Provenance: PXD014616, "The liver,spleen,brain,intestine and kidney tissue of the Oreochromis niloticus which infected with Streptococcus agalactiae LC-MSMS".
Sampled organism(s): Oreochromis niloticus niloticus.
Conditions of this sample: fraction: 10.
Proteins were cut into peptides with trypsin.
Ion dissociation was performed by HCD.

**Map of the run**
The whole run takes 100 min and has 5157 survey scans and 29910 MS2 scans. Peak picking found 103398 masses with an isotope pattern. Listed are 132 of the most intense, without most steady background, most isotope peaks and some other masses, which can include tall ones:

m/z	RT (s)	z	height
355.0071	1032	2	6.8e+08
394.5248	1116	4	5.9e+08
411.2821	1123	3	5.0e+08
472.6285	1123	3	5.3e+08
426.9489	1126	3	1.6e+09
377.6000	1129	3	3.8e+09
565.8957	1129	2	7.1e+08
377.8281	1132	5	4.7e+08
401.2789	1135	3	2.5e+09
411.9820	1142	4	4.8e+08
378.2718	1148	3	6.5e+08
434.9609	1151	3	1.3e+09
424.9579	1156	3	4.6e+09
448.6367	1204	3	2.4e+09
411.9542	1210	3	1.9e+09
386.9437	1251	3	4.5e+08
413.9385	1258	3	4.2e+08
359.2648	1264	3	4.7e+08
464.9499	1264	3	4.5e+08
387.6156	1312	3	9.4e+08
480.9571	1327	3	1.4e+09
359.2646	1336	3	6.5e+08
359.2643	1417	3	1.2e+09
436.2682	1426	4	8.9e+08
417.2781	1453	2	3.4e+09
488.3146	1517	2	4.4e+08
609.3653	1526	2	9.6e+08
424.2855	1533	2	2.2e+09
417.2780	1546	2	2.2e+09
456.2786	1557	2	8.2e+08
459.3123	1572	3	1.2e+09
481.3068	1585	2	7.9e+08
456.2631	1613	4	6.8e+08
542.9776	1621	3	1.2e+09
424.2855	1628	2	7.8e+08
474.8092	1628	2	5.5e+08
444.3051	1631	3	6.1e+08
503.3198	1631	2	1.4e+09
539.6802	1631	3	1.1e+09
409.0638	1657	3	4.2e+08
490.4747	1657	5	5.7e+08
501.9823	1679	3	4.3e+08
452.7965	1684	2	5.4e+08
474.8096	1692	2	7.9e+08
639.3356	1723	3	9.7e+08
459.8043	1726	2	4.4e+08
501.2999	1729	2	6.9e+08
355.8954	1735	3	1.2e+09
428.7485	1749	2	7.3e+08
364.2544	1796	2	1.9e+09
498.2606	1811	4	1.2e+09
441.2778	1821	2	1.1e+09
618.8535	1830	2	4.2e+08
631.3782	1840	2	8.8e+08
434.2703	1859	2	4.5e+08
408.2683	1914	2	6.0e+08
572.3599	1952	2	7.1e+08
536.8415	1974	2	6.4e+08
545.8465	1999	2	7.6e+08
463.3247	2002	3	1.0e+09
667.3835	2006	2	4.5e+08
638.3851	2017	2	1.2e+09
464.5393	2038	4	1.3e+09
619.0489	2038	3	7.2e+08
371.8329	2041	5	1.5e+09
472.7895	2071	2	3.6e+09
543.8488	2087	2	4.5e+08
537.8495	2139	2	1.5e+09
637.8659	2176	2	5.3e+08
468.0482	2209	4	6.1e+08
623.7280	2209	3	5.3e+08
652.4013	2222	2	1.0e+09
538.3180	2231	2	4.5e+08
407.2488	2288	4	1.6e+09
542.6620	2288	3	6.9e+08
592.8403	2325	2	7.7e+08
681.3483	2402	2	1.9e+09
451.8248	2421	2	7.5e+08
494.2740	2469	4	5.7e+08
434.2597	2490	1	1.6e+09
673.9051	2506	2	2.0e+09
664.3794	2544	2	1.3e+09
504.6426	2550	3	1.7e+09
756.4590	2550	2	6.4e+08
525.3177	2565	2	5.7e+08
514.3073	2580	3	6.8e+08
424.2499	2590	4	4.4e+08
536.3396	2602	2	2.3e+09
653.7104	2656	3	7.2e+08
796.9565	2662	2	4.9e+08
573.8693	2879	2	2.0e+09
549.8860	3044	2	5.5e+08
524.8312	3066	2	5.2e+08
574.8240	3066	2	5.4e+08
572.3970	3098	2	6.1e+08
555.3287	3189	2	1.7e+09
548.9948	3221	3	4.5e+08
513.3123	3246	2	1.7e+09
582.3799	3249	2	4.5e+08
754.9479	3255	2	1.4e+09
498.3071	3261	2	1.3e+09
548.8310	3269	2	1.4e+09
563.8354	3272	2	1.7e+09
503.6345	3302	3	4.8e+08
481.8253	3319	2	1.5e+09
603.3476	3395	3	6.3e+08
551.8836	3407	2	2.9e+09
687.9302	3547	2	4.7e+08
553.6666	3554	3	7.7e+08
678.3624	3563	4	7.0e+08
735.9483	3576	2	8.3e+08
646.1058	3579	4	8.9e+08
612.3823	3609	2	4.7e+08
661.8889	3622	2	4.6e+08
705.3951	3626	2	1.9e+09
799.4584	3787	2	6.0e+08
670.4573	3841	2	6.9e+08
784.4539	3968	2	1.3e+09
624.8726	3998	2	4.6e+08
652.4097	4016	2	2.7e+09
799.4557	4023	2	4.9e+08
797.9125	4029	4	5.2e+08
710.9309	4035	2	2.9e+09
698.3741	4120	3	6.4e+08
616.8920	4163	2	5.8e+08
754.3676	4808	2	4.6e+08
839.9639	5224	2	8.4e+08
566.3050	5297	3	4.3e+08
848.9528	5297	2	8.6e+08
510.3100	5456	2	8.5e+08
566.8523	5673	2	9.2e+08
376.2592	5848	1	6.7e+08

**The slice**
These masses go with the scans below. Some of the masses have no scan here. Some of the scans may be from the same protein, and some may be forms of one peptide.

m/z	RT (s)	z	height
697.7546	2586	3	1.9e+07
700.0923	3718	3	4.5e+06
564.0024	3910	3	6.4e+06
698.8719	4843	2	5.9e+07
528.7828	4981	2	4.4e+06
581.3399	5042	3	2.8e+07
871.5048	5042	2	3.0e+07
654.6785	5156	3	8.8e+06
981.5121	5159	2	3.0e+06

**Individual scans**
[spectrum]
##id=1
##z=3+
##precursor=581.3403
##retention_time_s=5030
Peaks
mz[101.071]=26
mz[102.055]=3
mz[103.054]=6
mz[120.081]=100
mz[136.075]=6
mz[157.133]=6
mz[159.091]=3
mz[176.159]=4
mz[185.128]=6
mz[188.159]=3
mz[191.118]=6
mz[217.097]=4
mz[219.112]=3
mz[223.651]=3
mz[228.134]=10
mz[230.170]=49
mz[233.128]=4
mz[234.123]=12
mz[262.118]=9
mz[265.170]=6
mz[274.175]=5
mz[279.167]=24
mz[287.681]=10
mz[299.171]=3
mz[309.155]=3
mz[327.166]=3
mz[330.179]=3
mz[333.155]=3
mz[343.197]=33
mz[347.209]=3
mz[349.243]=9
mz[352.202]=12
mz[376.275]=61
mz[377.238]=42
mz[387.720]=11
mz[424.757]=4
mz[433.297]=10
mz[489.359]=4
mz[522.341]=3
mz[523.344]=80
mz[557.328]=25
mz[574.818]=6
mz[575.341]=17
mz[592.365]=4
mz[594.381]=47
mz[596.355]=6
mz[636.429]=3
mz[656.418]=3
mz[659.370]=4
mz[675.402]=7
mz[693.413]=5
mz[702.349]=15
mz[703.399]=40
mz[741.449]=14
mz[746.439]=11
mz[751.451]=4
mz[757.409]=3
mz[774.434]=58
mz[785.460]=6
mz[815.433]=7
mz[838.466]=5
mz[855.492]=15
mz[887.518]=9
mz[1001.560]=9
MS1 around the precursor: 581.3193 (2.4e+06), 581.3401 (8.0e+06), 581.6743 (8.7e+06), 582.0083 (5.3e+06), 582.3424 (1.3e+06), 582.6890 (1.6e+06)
Fragment annotation:
- 376.28: y1
- 523.34: y2
- 594.38: y3
- 741.45: y4
- 855.49: y5
- 377.24: b1
- 575.34: b3
- 703.40: b4
- 774.43: b5
- 887.52: b6
- 1001.56: b7
- 838.47: y5-NH3
- 557.33: b3-H2O
- 757.41: b5-NH3
- 349.24: a1
- 675.40: a4
- 746.44: a5
- 157.13: internal AL-CO
- 185.13: internal AL
- 191.12: internal FA-CO
- 219.11: internal FA
- 228.13: internal LN
- 234.12: internal NF-CO
- 262.12: internal NF
- 299.17: internal ALN
- 309.16: internal PTQ-H2O
- 327.17: internal PTQ
- 333.16: internal NFA
- 101.07: imm(Q)
- 120.08: imm(F)
- 230.17: tag ion
Top candidate: [TMT6plex]-FPTQALNFAFK[TMT6plex] [99%]
Protein: ADP/ATP translocase (SLC25A5, I3J3U8)

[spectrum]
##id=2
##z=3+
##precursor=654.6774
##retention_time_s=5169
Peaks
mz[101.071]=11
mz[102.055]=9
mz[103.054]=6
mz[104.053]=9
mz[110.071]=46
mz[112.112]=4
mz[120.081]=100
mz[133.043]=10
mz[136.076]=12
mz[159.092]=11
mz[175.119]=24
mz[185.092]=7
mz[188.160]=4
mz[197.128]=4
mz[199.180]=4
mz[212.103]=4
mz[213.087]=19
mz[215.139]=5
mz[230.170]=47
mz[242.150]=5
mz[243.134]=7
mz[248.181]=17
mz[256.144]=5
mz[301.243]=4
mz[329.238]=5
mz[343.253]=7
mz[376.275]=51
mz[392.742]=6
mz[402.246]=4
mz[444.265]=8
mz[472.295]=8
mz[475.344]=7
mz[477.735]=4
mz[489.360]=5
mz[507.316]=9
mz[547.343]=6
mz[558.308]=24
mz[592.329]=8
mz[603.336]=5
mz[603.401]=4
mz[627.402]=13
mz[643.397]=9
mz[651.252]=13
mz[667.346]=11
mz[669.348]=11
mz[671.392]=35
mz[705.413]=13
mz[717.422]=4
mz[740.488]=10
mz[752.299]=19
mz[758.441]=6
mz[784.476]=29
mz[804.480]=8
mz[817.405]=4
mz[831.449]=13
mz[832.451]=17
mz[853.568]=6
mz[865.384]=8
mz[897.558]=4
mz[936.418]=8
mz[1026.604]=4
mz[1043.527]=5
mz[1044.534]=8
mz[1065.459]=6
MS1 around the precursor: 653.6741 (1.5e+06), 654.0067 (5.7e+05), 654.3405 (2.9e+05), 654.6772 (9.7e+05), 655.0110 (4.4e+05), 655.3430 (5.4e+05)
Fragment annotation:
- 175.12: y1
- 651.25: y5
- 752.30: y6
- 865.38: y7
- 936.42: y8
- 1065.46: y9
- 329.24: b1
- 444.27: b2
- 558.31: b3
- 671.39: b4
- 784.48: b5
- 897.56: b6
- 1026.60: b7
- 301.24: a1
- 643.40: a4
- 102.06: imm(E)
- 133.04: imm(C(cam))
- 230.17: tag ion
Top candidate: [TMT6plex]-VDNILIEAITSC[Carbamidomethyl]NDR [99%]
Protein: Heterochromatin protein 1-binding protein 3 (HP1BP3, I3IW99)

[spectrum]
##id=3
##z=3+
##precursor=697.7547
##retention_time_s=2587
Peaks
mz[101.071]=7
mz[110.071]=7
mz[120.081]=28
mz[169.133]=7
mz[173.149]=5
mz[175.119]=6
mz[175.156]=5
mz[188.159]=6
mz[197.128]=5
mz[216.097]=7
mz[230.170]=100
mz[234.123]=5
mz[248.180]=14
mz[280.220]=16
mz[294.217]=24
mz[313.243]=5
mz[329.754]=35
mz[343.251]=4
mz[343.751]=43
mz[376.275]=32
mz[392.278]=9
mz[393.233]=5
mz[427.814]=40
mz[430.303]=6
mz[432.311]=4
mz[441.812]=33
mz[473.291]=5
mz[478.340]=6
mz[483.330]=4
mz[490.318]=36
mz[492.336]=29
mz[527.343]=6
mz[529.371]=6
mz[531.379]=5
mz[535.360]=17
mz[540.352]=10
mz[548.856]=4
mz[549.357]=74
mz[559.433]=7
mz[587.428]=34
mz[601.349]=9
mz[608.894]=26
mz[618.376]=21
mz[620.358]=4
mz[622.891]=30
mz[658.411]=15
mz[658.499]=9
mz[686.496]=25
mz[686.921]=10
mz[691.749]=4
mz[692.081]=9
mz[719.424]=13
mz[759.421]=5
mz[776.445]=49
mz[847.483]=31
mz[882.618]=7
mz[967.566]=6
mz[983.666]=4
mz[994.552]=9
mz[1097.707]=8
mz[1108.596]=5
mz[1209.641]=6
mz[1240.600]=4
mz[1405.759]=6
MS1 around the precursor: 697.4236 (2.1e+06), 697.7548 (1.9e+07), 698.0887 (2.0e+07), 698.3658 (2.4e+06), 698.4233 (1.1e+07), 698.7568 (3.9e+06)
Fragment annotation:
- 376.28: y1
- 490.32: y2
- 618.38: y3
- 719.42: y4
- 776.45: y5
- 847.48: y6
- 994.55: y7
- 1108.60: y8
- 1209.64: y9
- 1405.76: y11
- 587.43: b1
- 294.22: b1 2+
- 686.50: b2
- 343.75: b2 2+
- 392.28: b3 2+
- 882.62: b4
- 441.81: b4 2+
- 983.67: b5
- 492.34: b5 2+
- 1097.71: b6
- 549.36: b6 2+
- 622.89: b7 2+
- 658.41: b8 2+
- 686.92: b9 2+
- 473.29: y2-NH3
- 601.35: y3-NH3
- 759.42: y5-NH3
- 483.33: b5-H2O 2+
- 540.35: b6-H2O 2+
- 559.43: a1
- 658.50: a2
- 691.75: parent-H2O 3+
- 692.08: parent-NH3 3+
- 169.13: internal VP-CO
- 197.13: internal VP
- 216.10: internal TN
- 101.07: imm(Q)
- 120.08: imm(F)
- 230.17: tag ion
Top candidate: [TMT6plex]-K[TMT6plex]VPVTNFAGTQNK[TMT6plex] [99%]
Protein: Heterochromatin protein 1-binding protein 3 (HP1BP3, I3IW99)

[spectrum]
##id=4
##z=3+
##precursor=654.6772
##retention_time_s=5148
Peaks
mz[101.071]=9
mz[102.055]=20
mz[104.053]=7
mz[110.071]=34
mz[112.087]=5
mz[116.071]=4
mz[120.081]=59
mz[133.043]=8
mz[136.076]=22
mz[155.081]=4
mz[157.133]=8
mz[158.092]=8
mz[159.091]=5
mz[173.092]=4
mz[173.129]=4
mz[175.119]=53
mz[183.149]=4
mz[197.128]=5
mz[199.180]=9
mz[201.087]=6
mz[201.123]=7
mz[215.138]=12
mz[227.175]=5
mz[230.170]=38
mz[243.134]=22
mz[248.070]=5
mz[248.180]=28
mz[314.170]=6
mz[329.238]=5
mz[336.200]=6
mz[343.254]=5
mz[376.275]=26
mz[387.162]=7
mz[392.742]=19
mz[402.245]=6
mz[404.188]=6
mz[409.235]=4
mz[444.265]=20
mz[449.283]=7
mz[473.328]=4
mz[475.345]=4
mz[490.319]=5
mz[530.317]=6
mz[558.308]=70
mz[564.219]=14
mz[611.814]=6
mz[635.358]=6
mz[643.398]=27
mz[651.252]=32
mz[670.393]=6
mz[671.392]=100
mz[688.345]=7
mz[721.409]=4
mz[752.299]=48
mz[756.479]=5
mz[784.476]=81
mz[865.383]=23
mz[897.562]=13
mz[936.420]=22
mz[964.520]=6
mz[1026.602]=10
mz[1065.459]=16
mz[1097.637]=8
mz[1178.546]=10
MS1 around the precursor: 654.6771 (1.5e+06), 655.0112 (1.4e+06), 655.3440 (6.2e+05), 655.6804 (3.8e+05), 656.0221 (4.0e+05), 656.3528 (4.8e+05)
Same precursor as scan 2 and at about the same time. Shared peaks include scan 2's b6, b7, y1, y5, y6, y7, y8 and y9.
Fragment annotation:
- 175.12: y1
- 404.19: y3
- 564.22: y4
- 651.25: y5
- 752.30: y6
- 865.38: y7
- 936.42: y8
- 1065.46: y9
- 1178.55: y10
- 329.24: b1
- 444.27: b2
- 558.31: b3
- 671.39: b4
- 784.48: b5
- 897.56: b6
- 1026.60: b7
- 1097.64: b8
- 158.09: y1-NH3
- 387.16: y3-NH3
- 530.32: a3
- 643.40: a4
- 756.48: a5
- 173.09: internal EA-CO
- 197.13: internal IT-H2O
- 199.18: internal IL-CO
- 201.09: internal EA
- 215.14: internal IT
- 227.18: internal IL
- 243.13: internal IE
- 248.07: internal SC[Carbamidomethyl]
- 314.17: internal IEA
- 102.06: imm(E)
- 112.09: imm(R-NH3)
- 133.04: imm(C(cam))
- 230.17: tag ion
Top candidate: [TMT6plex]-VDNILIEAITSC[Carbamidomethyl]NDR [99%]
Protein: Heterochromatin protein 1-binding protein 3 (HP1BP3, I3IW99)

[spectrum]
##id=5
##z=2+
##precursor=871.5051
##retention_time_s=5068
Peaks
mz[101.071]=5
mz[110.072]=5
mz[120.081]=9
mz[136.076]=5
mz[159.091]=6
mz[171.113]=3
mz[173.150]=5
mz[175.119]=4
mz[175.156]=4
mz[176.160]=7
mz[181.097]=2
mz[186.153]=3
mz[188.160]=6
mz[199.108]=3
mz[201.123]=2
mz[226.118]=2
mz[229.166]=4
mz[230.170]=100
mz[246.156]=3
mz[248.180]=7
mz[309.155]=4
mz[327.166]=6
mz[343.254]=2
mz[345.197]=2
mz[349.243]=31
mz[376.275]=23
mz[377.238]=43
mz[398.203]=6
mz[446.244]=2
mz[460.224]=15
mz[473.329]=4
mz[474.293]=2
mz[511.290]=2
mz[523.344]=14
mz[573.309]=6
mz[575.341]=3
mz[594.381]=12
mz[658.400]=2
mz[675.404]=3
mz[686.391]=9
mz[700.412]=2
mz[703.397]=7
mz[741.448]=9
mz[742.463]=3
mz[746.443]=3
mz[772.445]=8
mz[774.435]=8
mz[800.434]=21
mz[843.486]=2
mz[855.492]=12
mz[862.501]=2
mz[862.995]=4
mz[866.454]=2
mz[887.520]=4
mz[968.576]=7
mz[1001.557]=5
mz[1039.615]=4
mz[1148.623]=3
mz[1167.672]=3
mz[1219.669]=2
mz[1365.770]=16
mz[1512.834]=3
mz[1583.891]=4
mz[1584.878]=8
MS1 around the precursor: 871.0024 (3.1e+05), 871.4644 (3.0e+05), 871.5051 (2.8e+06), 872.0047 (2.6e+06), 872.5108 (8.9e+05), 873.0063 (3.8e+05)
The same neutral mass as scan 1, at another charge. The peaks in common include that scan's b5, b6, b7, y1, y2, y3, y4 and y5.
Fragment annotation:
- 376.28: y1
- 523.34: y2
- 594.38: y3
- 741.45: y4
- 855.49: y5
- 968.58: y6
- 1039.62: y7
- 1167.67: y8
- 1365.77: y10
- 377.24: b1
- 474.29: b2
- 575.34: b3
- 703.40: b4
- 774.44: b5
- 887.52: b6
- 1001.56: b7
- 1148.62: b8
- 1219.67: b9
- 349.24: a1
- 675.40: a4
- 746.44: a5
- 862.50: parent-H2O 2+
- 863.00: parent-NH3 2+
- 171.11: internal PT-CO
- 181.10: internal PT-H2O
- 199.11: internal PT
- 309.16: internal PTQ-H2O
- 327.17: internal PTQ
- 398.20: internal PTQA
- 511.29: internal PTQAL
- 101.07: imm(Q)
- 120.08: imm(F)
- 230.17: tag ion
Top candidate: [TMT6plex]-FPTQALNFAFK[TMT6plex] [99%]
Protein: ADP/ATP translocase (SLC25A5, I3J3U8)

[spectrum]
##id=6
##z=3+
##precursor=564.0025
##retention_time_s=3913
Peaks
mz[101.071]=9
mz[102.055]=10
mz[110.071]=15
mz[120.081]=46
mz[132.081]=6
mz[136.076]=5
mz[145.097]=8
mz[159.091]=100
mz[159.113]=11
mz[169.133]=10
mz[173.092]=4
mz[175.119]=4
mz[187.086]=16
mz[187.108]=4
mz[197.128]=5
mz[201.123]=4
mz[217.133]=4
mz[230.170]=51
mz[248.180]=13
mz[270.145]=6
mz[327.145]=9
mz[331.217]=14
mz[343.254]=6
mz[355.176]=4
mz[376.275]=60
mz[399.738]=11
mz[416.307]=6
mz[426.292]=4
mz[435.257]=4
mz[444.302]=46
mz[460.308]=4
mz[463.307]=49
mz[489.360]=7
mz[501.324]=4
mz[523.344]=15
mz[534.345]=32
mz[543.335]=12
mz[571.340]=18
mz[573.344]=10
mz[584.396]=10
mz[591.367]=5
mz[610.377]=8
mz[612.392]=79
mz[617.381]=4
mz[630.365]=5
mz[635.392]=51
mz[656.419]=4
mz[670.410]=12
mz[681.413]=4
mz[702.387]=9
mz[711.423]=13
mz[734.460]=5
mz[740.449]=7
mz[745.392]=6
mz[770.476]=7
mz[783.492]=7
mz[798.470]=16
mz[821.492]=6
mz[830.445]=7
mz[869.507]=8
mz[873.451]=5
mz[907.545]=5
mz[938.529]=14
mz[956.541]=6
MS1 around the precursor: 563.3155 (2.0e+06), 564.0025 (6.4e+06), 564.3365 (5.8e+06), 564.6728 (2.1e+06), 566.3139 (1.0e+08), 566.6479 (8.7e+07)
Fragment annotation:
- 376.28: y1
- 463.31: y2
- 534.35: y3
- 635.39: y4
- 734.46: y5
- 821.49: y6
- 331.22: b1
- 444.30: b2
- 612.39: b4
- 798.47: b5
- 869.51: b6
- 956.54: b7
- 617.38: y4-H2O
- 426.29: b2-H2O
- 523.34: b3-H2O
- 938.53: b7-H2O
- 416.31: a2
- 584.40: a4
- 770.48: a5
- 145.10: internal TA-CO
- 159.11: internal SV-CO
- 173.09: internal TA
- 187.11: internal SV
- 201.12: internal VT
- 355.18: internal PAW
- 159.09: imm(W)
- 230.17: tag ion
Top candidate: [TMT6plex]-TIPAWASVTASK[TMT6plex] [99%]
Protein: Heterochromatin protein 1-binding protein 3 (HP1BP3, I3IW99)

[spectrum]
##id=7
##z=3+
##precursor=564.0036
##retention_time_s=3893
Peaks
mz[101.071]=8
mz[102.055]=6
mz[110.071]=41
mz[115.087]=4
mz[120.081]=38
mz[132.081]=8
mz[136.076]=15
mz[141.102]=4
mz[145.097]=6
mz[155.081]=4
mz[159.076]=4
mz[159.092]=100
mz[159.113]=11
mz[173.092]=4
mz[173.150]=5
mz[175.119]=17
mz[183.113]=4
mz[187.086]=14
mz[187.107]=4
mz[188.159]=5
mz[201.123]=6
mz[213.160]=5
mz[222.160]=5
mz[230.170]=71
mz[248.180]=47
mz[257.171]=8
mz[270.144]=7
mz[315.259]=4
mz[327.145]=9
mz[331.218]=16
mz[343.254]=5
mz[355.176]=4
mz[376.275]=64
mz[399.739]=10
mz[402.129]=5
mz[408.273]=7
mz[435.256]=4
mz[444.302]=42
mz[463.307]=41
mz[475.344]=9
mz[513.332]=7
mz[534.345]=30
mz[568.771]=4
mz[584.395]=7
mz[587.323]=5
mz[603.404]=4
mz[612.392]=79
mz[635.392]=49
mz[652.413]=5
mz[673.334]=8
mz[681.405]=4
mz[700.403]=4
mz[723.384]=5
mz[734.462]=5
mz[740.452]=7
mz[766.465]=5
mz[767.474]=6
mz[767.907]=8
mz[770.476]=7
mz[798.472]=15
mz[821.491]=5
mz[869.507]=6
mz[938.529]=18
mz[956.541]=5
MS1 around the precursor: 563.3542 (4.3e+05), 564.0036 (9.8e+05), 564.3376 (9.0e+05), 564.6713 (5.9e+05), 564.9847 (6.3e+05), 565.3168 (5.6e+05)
Same precursor as scan 6 and at about the same time. The peaks in common include scan 6's b6, b7, y1, y2, y3, y4, y5 and y6.
Fragment annotation:
- 376.28: y1
- 463.31: y2
- 534.35: y3
- 635.39: y4
- 734.46: y5
- 821.49: y6
- 331.22: b1
- 444.30: b2
- 612.39: b4
- 798.47: b5
- 869.51: b6
- 956.54: b7
- 938.53: b7-H2O
- 584.40: a4
- 770.48: a5
- 145.10: internal TA-CO
- 155.08: internal TA-H2O
- 159.08: internal AS
- 159.11: internal SV-CO
- 173.09: internal TA
- 183.11: internal VT-H2O
- 187.11: internal SV
- 201.12: internal VT
- 355.18: internal PAW
- 159.09: imm(W)
- 230.17: tag ion
Top candidate: [TMT6plex]-TIPAWASVTASK[TMT6plex] [99%]
Protein: Heterochromatin protein 1-binding protein 3 (HP1BP3, I3IW99)

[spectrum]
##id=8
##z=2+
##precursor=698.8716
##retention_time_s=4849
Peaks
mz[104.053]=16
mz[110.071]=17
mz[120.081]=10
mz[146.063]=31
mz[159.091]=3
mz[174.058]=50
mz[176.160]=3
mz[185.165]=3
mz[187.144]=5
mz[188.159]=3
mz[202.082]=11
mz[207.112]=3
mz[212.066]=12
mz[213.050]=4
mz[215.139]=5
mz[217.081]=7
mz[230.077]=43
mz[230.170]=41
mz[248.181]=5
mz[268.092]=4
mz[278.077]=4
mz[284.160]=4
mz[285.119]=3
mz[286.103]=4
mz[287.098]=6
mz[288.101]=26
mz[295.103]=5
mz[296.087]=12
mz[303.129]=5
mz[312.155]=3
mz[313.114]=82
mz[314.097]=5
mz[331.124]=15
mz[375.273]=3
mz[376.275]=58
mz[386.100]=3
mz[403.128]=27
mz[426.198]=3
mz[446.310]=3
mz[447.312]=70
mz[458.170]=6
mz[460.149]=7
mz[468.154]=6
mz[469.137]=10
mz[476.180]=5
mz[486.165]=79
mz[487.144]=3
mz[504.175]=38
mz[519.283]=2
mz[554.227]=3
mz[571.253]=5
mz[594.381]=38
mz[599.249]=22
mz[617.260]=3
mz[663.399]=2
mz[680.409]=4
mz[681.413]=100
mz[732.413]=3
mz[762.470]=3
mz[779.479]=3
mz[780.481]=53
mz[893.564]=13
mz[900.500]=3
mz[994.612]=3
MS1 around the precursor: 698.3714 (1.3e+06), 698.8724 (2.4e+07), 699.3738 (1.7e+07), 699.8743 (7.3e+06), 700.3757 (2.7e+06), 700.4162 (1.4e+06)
Fragment annotation:
- 376.28: y1
- 447.31: y2
- 594.38: y3
- 681.41: y4
- 780.48: y5
- 893.56: y6
- 994.61: y7
- 174.06: b1
- 288.10: b2
- 403.13: b3
- 504.18: b4
- 617.26: b5
- 663.40: y4-H2O
- 762.47: y5-H2O
- 386.10: b3-NH3
- 486.17: b4-H2O
- 487.14: b4-NH3
- 599.25: b5-H2O
- 146.06: a1
- 476.18: a4
- 187.14: internal TL-CO
- 202.08: internal ND-CO
- 215.14: internal TL
- 217.08: internal DT
- 230.08: internal ND
- 313.11: internal NDT-H2O
- 331.12: internal NDT
- 104.05: imm(M)
- 120.08: imm(F)
- 230.17: tag ion
Top candidate: [Acetyl]-MNDTLVSFAK[TMT6plex] [99%]
Protein: ADP/ATP translocase (SLC25A5, I3J3U8)

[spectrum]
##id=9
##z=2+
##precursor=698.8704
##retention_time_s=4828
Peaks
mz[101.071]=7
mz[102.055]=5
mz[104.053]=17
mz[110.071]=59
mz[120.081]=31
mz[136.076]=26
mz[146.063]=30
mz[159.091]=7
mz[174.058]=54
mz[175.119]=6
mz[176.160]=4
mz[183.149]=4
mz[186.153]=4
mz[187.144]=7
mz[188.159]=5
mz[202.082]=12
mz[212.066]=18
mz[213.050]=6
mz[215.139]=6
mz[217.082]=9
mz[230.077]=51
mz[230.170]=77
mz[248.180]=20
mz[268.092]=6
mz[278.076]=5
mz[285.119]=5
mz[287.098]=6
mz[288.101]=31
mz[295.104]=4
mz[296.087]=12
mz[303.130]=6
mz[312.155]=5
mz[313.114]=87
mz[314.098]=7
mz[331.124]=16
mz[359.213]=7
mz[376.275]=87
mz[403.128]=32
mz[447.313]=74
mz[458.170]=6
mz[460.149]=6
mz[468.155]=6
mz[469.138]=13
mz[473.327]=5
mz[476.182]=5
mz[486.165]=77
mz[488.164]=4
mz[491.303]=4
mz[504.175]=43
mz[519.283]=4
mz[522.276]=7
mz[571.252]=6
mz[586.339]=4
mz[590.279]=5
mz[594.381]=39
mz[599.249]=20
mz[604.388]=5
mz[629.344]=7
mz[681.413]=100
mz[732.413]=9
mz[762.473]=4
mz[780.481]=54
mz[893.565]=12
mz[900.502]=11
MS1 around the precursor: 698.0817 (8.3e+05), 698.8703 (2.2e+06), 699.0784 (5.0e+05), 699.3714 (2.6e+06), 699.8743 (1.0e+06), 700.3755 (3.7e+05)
Same precursor as scan 8 and at about the same time. The peaks in common include scan 8's b3, b4, y1, y2, y3, y4, y5 and y6.
Fragment annotation:
- 376.28: y1
- 447.31: y2
- 594.38: y3
- 681.41: y4
- 780.48: y5
- 893.57: y6
- 174.06: b1
- 288.10: b2
- 403.13: b3
- 504.18: b4
- 762.47: y5-H2O
- 486.17: b4-H2O
- 599.25: b5-H2O
- 146.06: a1
- 476.18: a4
- 187.14: internal TL-CO
- 202.08: internal ND-CO
- 215.14: internal TL
- 217.08: internal DT
- 230.08: internal ND
- 313.11: internal NDT-H2O
- 331.12: internal NDT
- 104.05: imm(M)
- 120.08: imm(F)
- 230.17: tag ion
Top candidate: [Acetyl]-MNDTLVSFAK[TMT6plex] [99%]
Protein: ADP/ATP translocase (SLC25A5, I3J3U8)

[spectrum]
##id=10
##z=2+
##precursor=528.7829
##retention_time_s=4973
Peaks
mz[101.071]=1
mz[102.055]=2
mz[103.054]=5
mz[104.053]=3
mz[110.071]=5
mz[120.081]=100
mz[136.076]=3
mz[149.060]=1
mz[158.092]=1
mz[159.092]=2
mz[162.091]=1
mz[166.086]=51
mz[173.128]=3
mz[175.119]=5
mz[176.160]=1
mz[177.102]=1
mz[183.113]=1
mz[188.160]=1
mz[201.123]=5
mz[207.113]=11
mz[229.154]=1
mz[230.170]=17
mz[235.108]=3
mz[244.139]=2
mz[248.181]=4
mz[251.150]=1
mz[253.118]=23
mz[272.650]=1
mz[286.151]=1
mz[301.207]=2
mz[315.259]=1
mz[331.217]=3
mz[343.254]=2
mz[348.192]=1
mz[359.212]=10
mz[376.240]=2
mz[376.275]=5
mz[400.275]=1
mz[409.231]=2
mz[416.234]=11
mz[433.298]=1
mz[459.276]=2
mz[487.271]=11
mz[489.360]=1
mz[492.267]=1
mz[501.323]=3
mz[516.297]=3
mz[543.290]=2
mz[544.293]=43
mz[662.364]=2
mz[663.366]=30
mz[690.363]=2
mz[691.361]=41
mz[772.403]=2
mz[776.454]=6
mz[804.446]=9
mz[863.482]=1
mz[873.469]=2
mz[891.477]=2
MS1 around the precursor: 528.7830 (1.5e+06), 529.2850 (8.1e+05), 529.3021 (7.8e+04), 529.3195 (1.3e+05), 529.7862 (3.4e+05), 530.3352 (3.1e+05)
Fragment annotation:
- 166.09: y1
- 253.12: y2
- 359.21: b1
- 487.27: b2
- 544.29: b3
- 691.36: b4
- 804.45: b5
- 891.48: b6
- 235.11: y2-H2O
- 348.19: y3-H2O
- 873.47: b6-H2O
- 331.22: a1
- 459.28: a2
- 516.30: a3
- 663.37: a4
- 776.45: a5
- 863.48: a6
- 173.13: internal IS-CO
- 183.11: internal IS-H2O
- 201.12: internal IS
- 101.07: imm(Q)
- 102.06: imm(E)
- 120.08: imm(F)
- 230.17: tag ion
Top candidate: [TMT6plex]-EQGFISF [50%]; [TMT6plex]-EQGFLSF [50%]
Protein: ADP/ATP translocase (SLC25A5, I3J3U8)

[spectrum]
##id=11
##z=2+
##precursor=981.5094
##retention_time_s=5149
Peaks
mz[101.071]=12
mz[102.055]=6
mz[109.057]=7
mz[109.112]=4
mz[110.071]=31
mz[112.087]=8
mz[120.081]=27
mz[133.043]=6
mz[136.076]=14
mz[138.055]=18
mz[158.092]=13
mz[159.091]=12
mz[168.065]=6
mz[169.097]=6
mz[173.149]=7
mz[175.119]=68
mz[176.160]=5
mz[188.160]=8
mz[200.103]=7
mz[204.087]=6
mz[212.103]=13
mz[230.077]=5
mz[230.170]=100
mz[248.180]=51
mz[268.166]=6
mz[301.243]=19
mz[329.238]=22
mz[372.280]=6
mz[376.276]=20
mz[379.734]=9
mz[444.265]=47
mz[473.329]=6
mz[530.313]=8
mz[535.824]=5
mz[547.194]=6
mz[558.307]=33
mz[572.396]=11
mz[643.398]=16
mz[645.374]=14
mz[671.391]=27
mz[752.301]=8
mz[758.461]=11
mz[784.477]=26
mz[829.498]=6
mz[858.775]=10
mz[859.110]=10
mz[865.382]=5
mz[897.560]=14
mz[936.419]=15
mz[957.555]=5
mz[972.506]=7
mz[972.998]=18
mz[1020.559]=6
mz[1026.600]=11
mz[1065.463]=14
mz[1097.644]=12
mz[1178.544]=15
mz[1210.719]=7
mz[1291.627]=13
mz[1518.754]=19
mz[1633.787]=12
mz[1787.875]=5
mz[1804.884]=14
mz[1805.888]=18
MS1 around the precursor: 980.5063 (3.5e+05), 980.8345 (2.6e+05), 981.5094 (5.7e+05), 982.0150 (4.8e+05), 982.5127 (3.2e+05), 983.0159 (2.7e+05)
The same neutral mass as scan 4, in a different charge state and at about the same time. Shared peaks include scan 4's b7, b8, y1, y6, y7, y8, y9 and y10.
Fragment annotation:
- 175.12: y1
- 752.30: y6
- 865.38: y7
- 936.42: y8
- 1065.46: y9
- 1178.54: y10
- 1291.63: y11
- 1518.75: y13
- 1633.79: y14
- 329.24: b1
- 444.27: b2
- 558.31: b3
- 671.39: b4
- 784.48: b5
- 897.56: b6
- 1026.60: b7
- 1097.64: b8
- 1210.72: b9
- 158.09: y1-NH3
- 547.19: y4-NH3
- 301.24: a1
- 530.31: a3
- 643.40: a4
- 972.51: parent-H2O 2+
- 973.00: parent-NH3 2+
- 230.08: internal DN
- 102.06: imm(E)
- 112.09: imm(R-NH3)
- 133.04: imm(C(cam))
- 230.17: tag ion
Top candidate: [TMT6plex]-VDNILIEAITSC[Carbamidomethyl]NDR [99%]
Protein: Heterochromatin protein 1-binding protein 3 (HP1BP3, I3IW99)

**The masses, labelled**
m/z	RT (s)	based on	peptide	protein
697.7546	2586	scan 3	[TMT6plex]-K[TMT6plex]VPVTNFAGTQNK[TMT6plex]	HP1BP3
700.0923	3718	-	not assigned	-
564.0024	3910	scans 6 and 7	[TMT6plex]-TIPAWASVTASK[TMT6plex]	HP1BP3
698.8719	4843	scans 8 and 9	[Acetyl]-MNDTLVSFAK[TMT6plex]	SLC25A5
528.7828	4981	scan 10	[TMT6plex]-EQGFISF (I or L uncertain)	SLC25A5
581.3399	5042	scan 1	[TMT6plex]-FPTQALNFAFK[TMT6plex]	SLC25A5
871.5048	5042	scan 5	[TMT6plex]-FPTQALNFAFK[TMT6plex]	SLC25A5
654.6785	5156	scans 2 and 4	[TMT6plex]-VDNILIEAITSC[Carbamidomethyl]NDR	HP1BP3
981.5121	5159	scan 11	[TMT6plex]-VDNILIEAITSC[Carbamidomethyl]NDR	HP1BP3

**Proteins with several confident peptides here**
- Scans 1, 5, 8, 9 and 10: 3 peptides of ADP/ATP translocase (SLC25A5, I3J3U8). These scans cover residues 1-10, 64-70 and 82-92 of its 310 residues.
- Scans 2, 3, 4, 6, 7 and 11: 3 peptides of Heterochromatin protein 1-binding protein 3 (HP1BP3, I3IW99). These scans cover residues 70-109 of its 514 residues.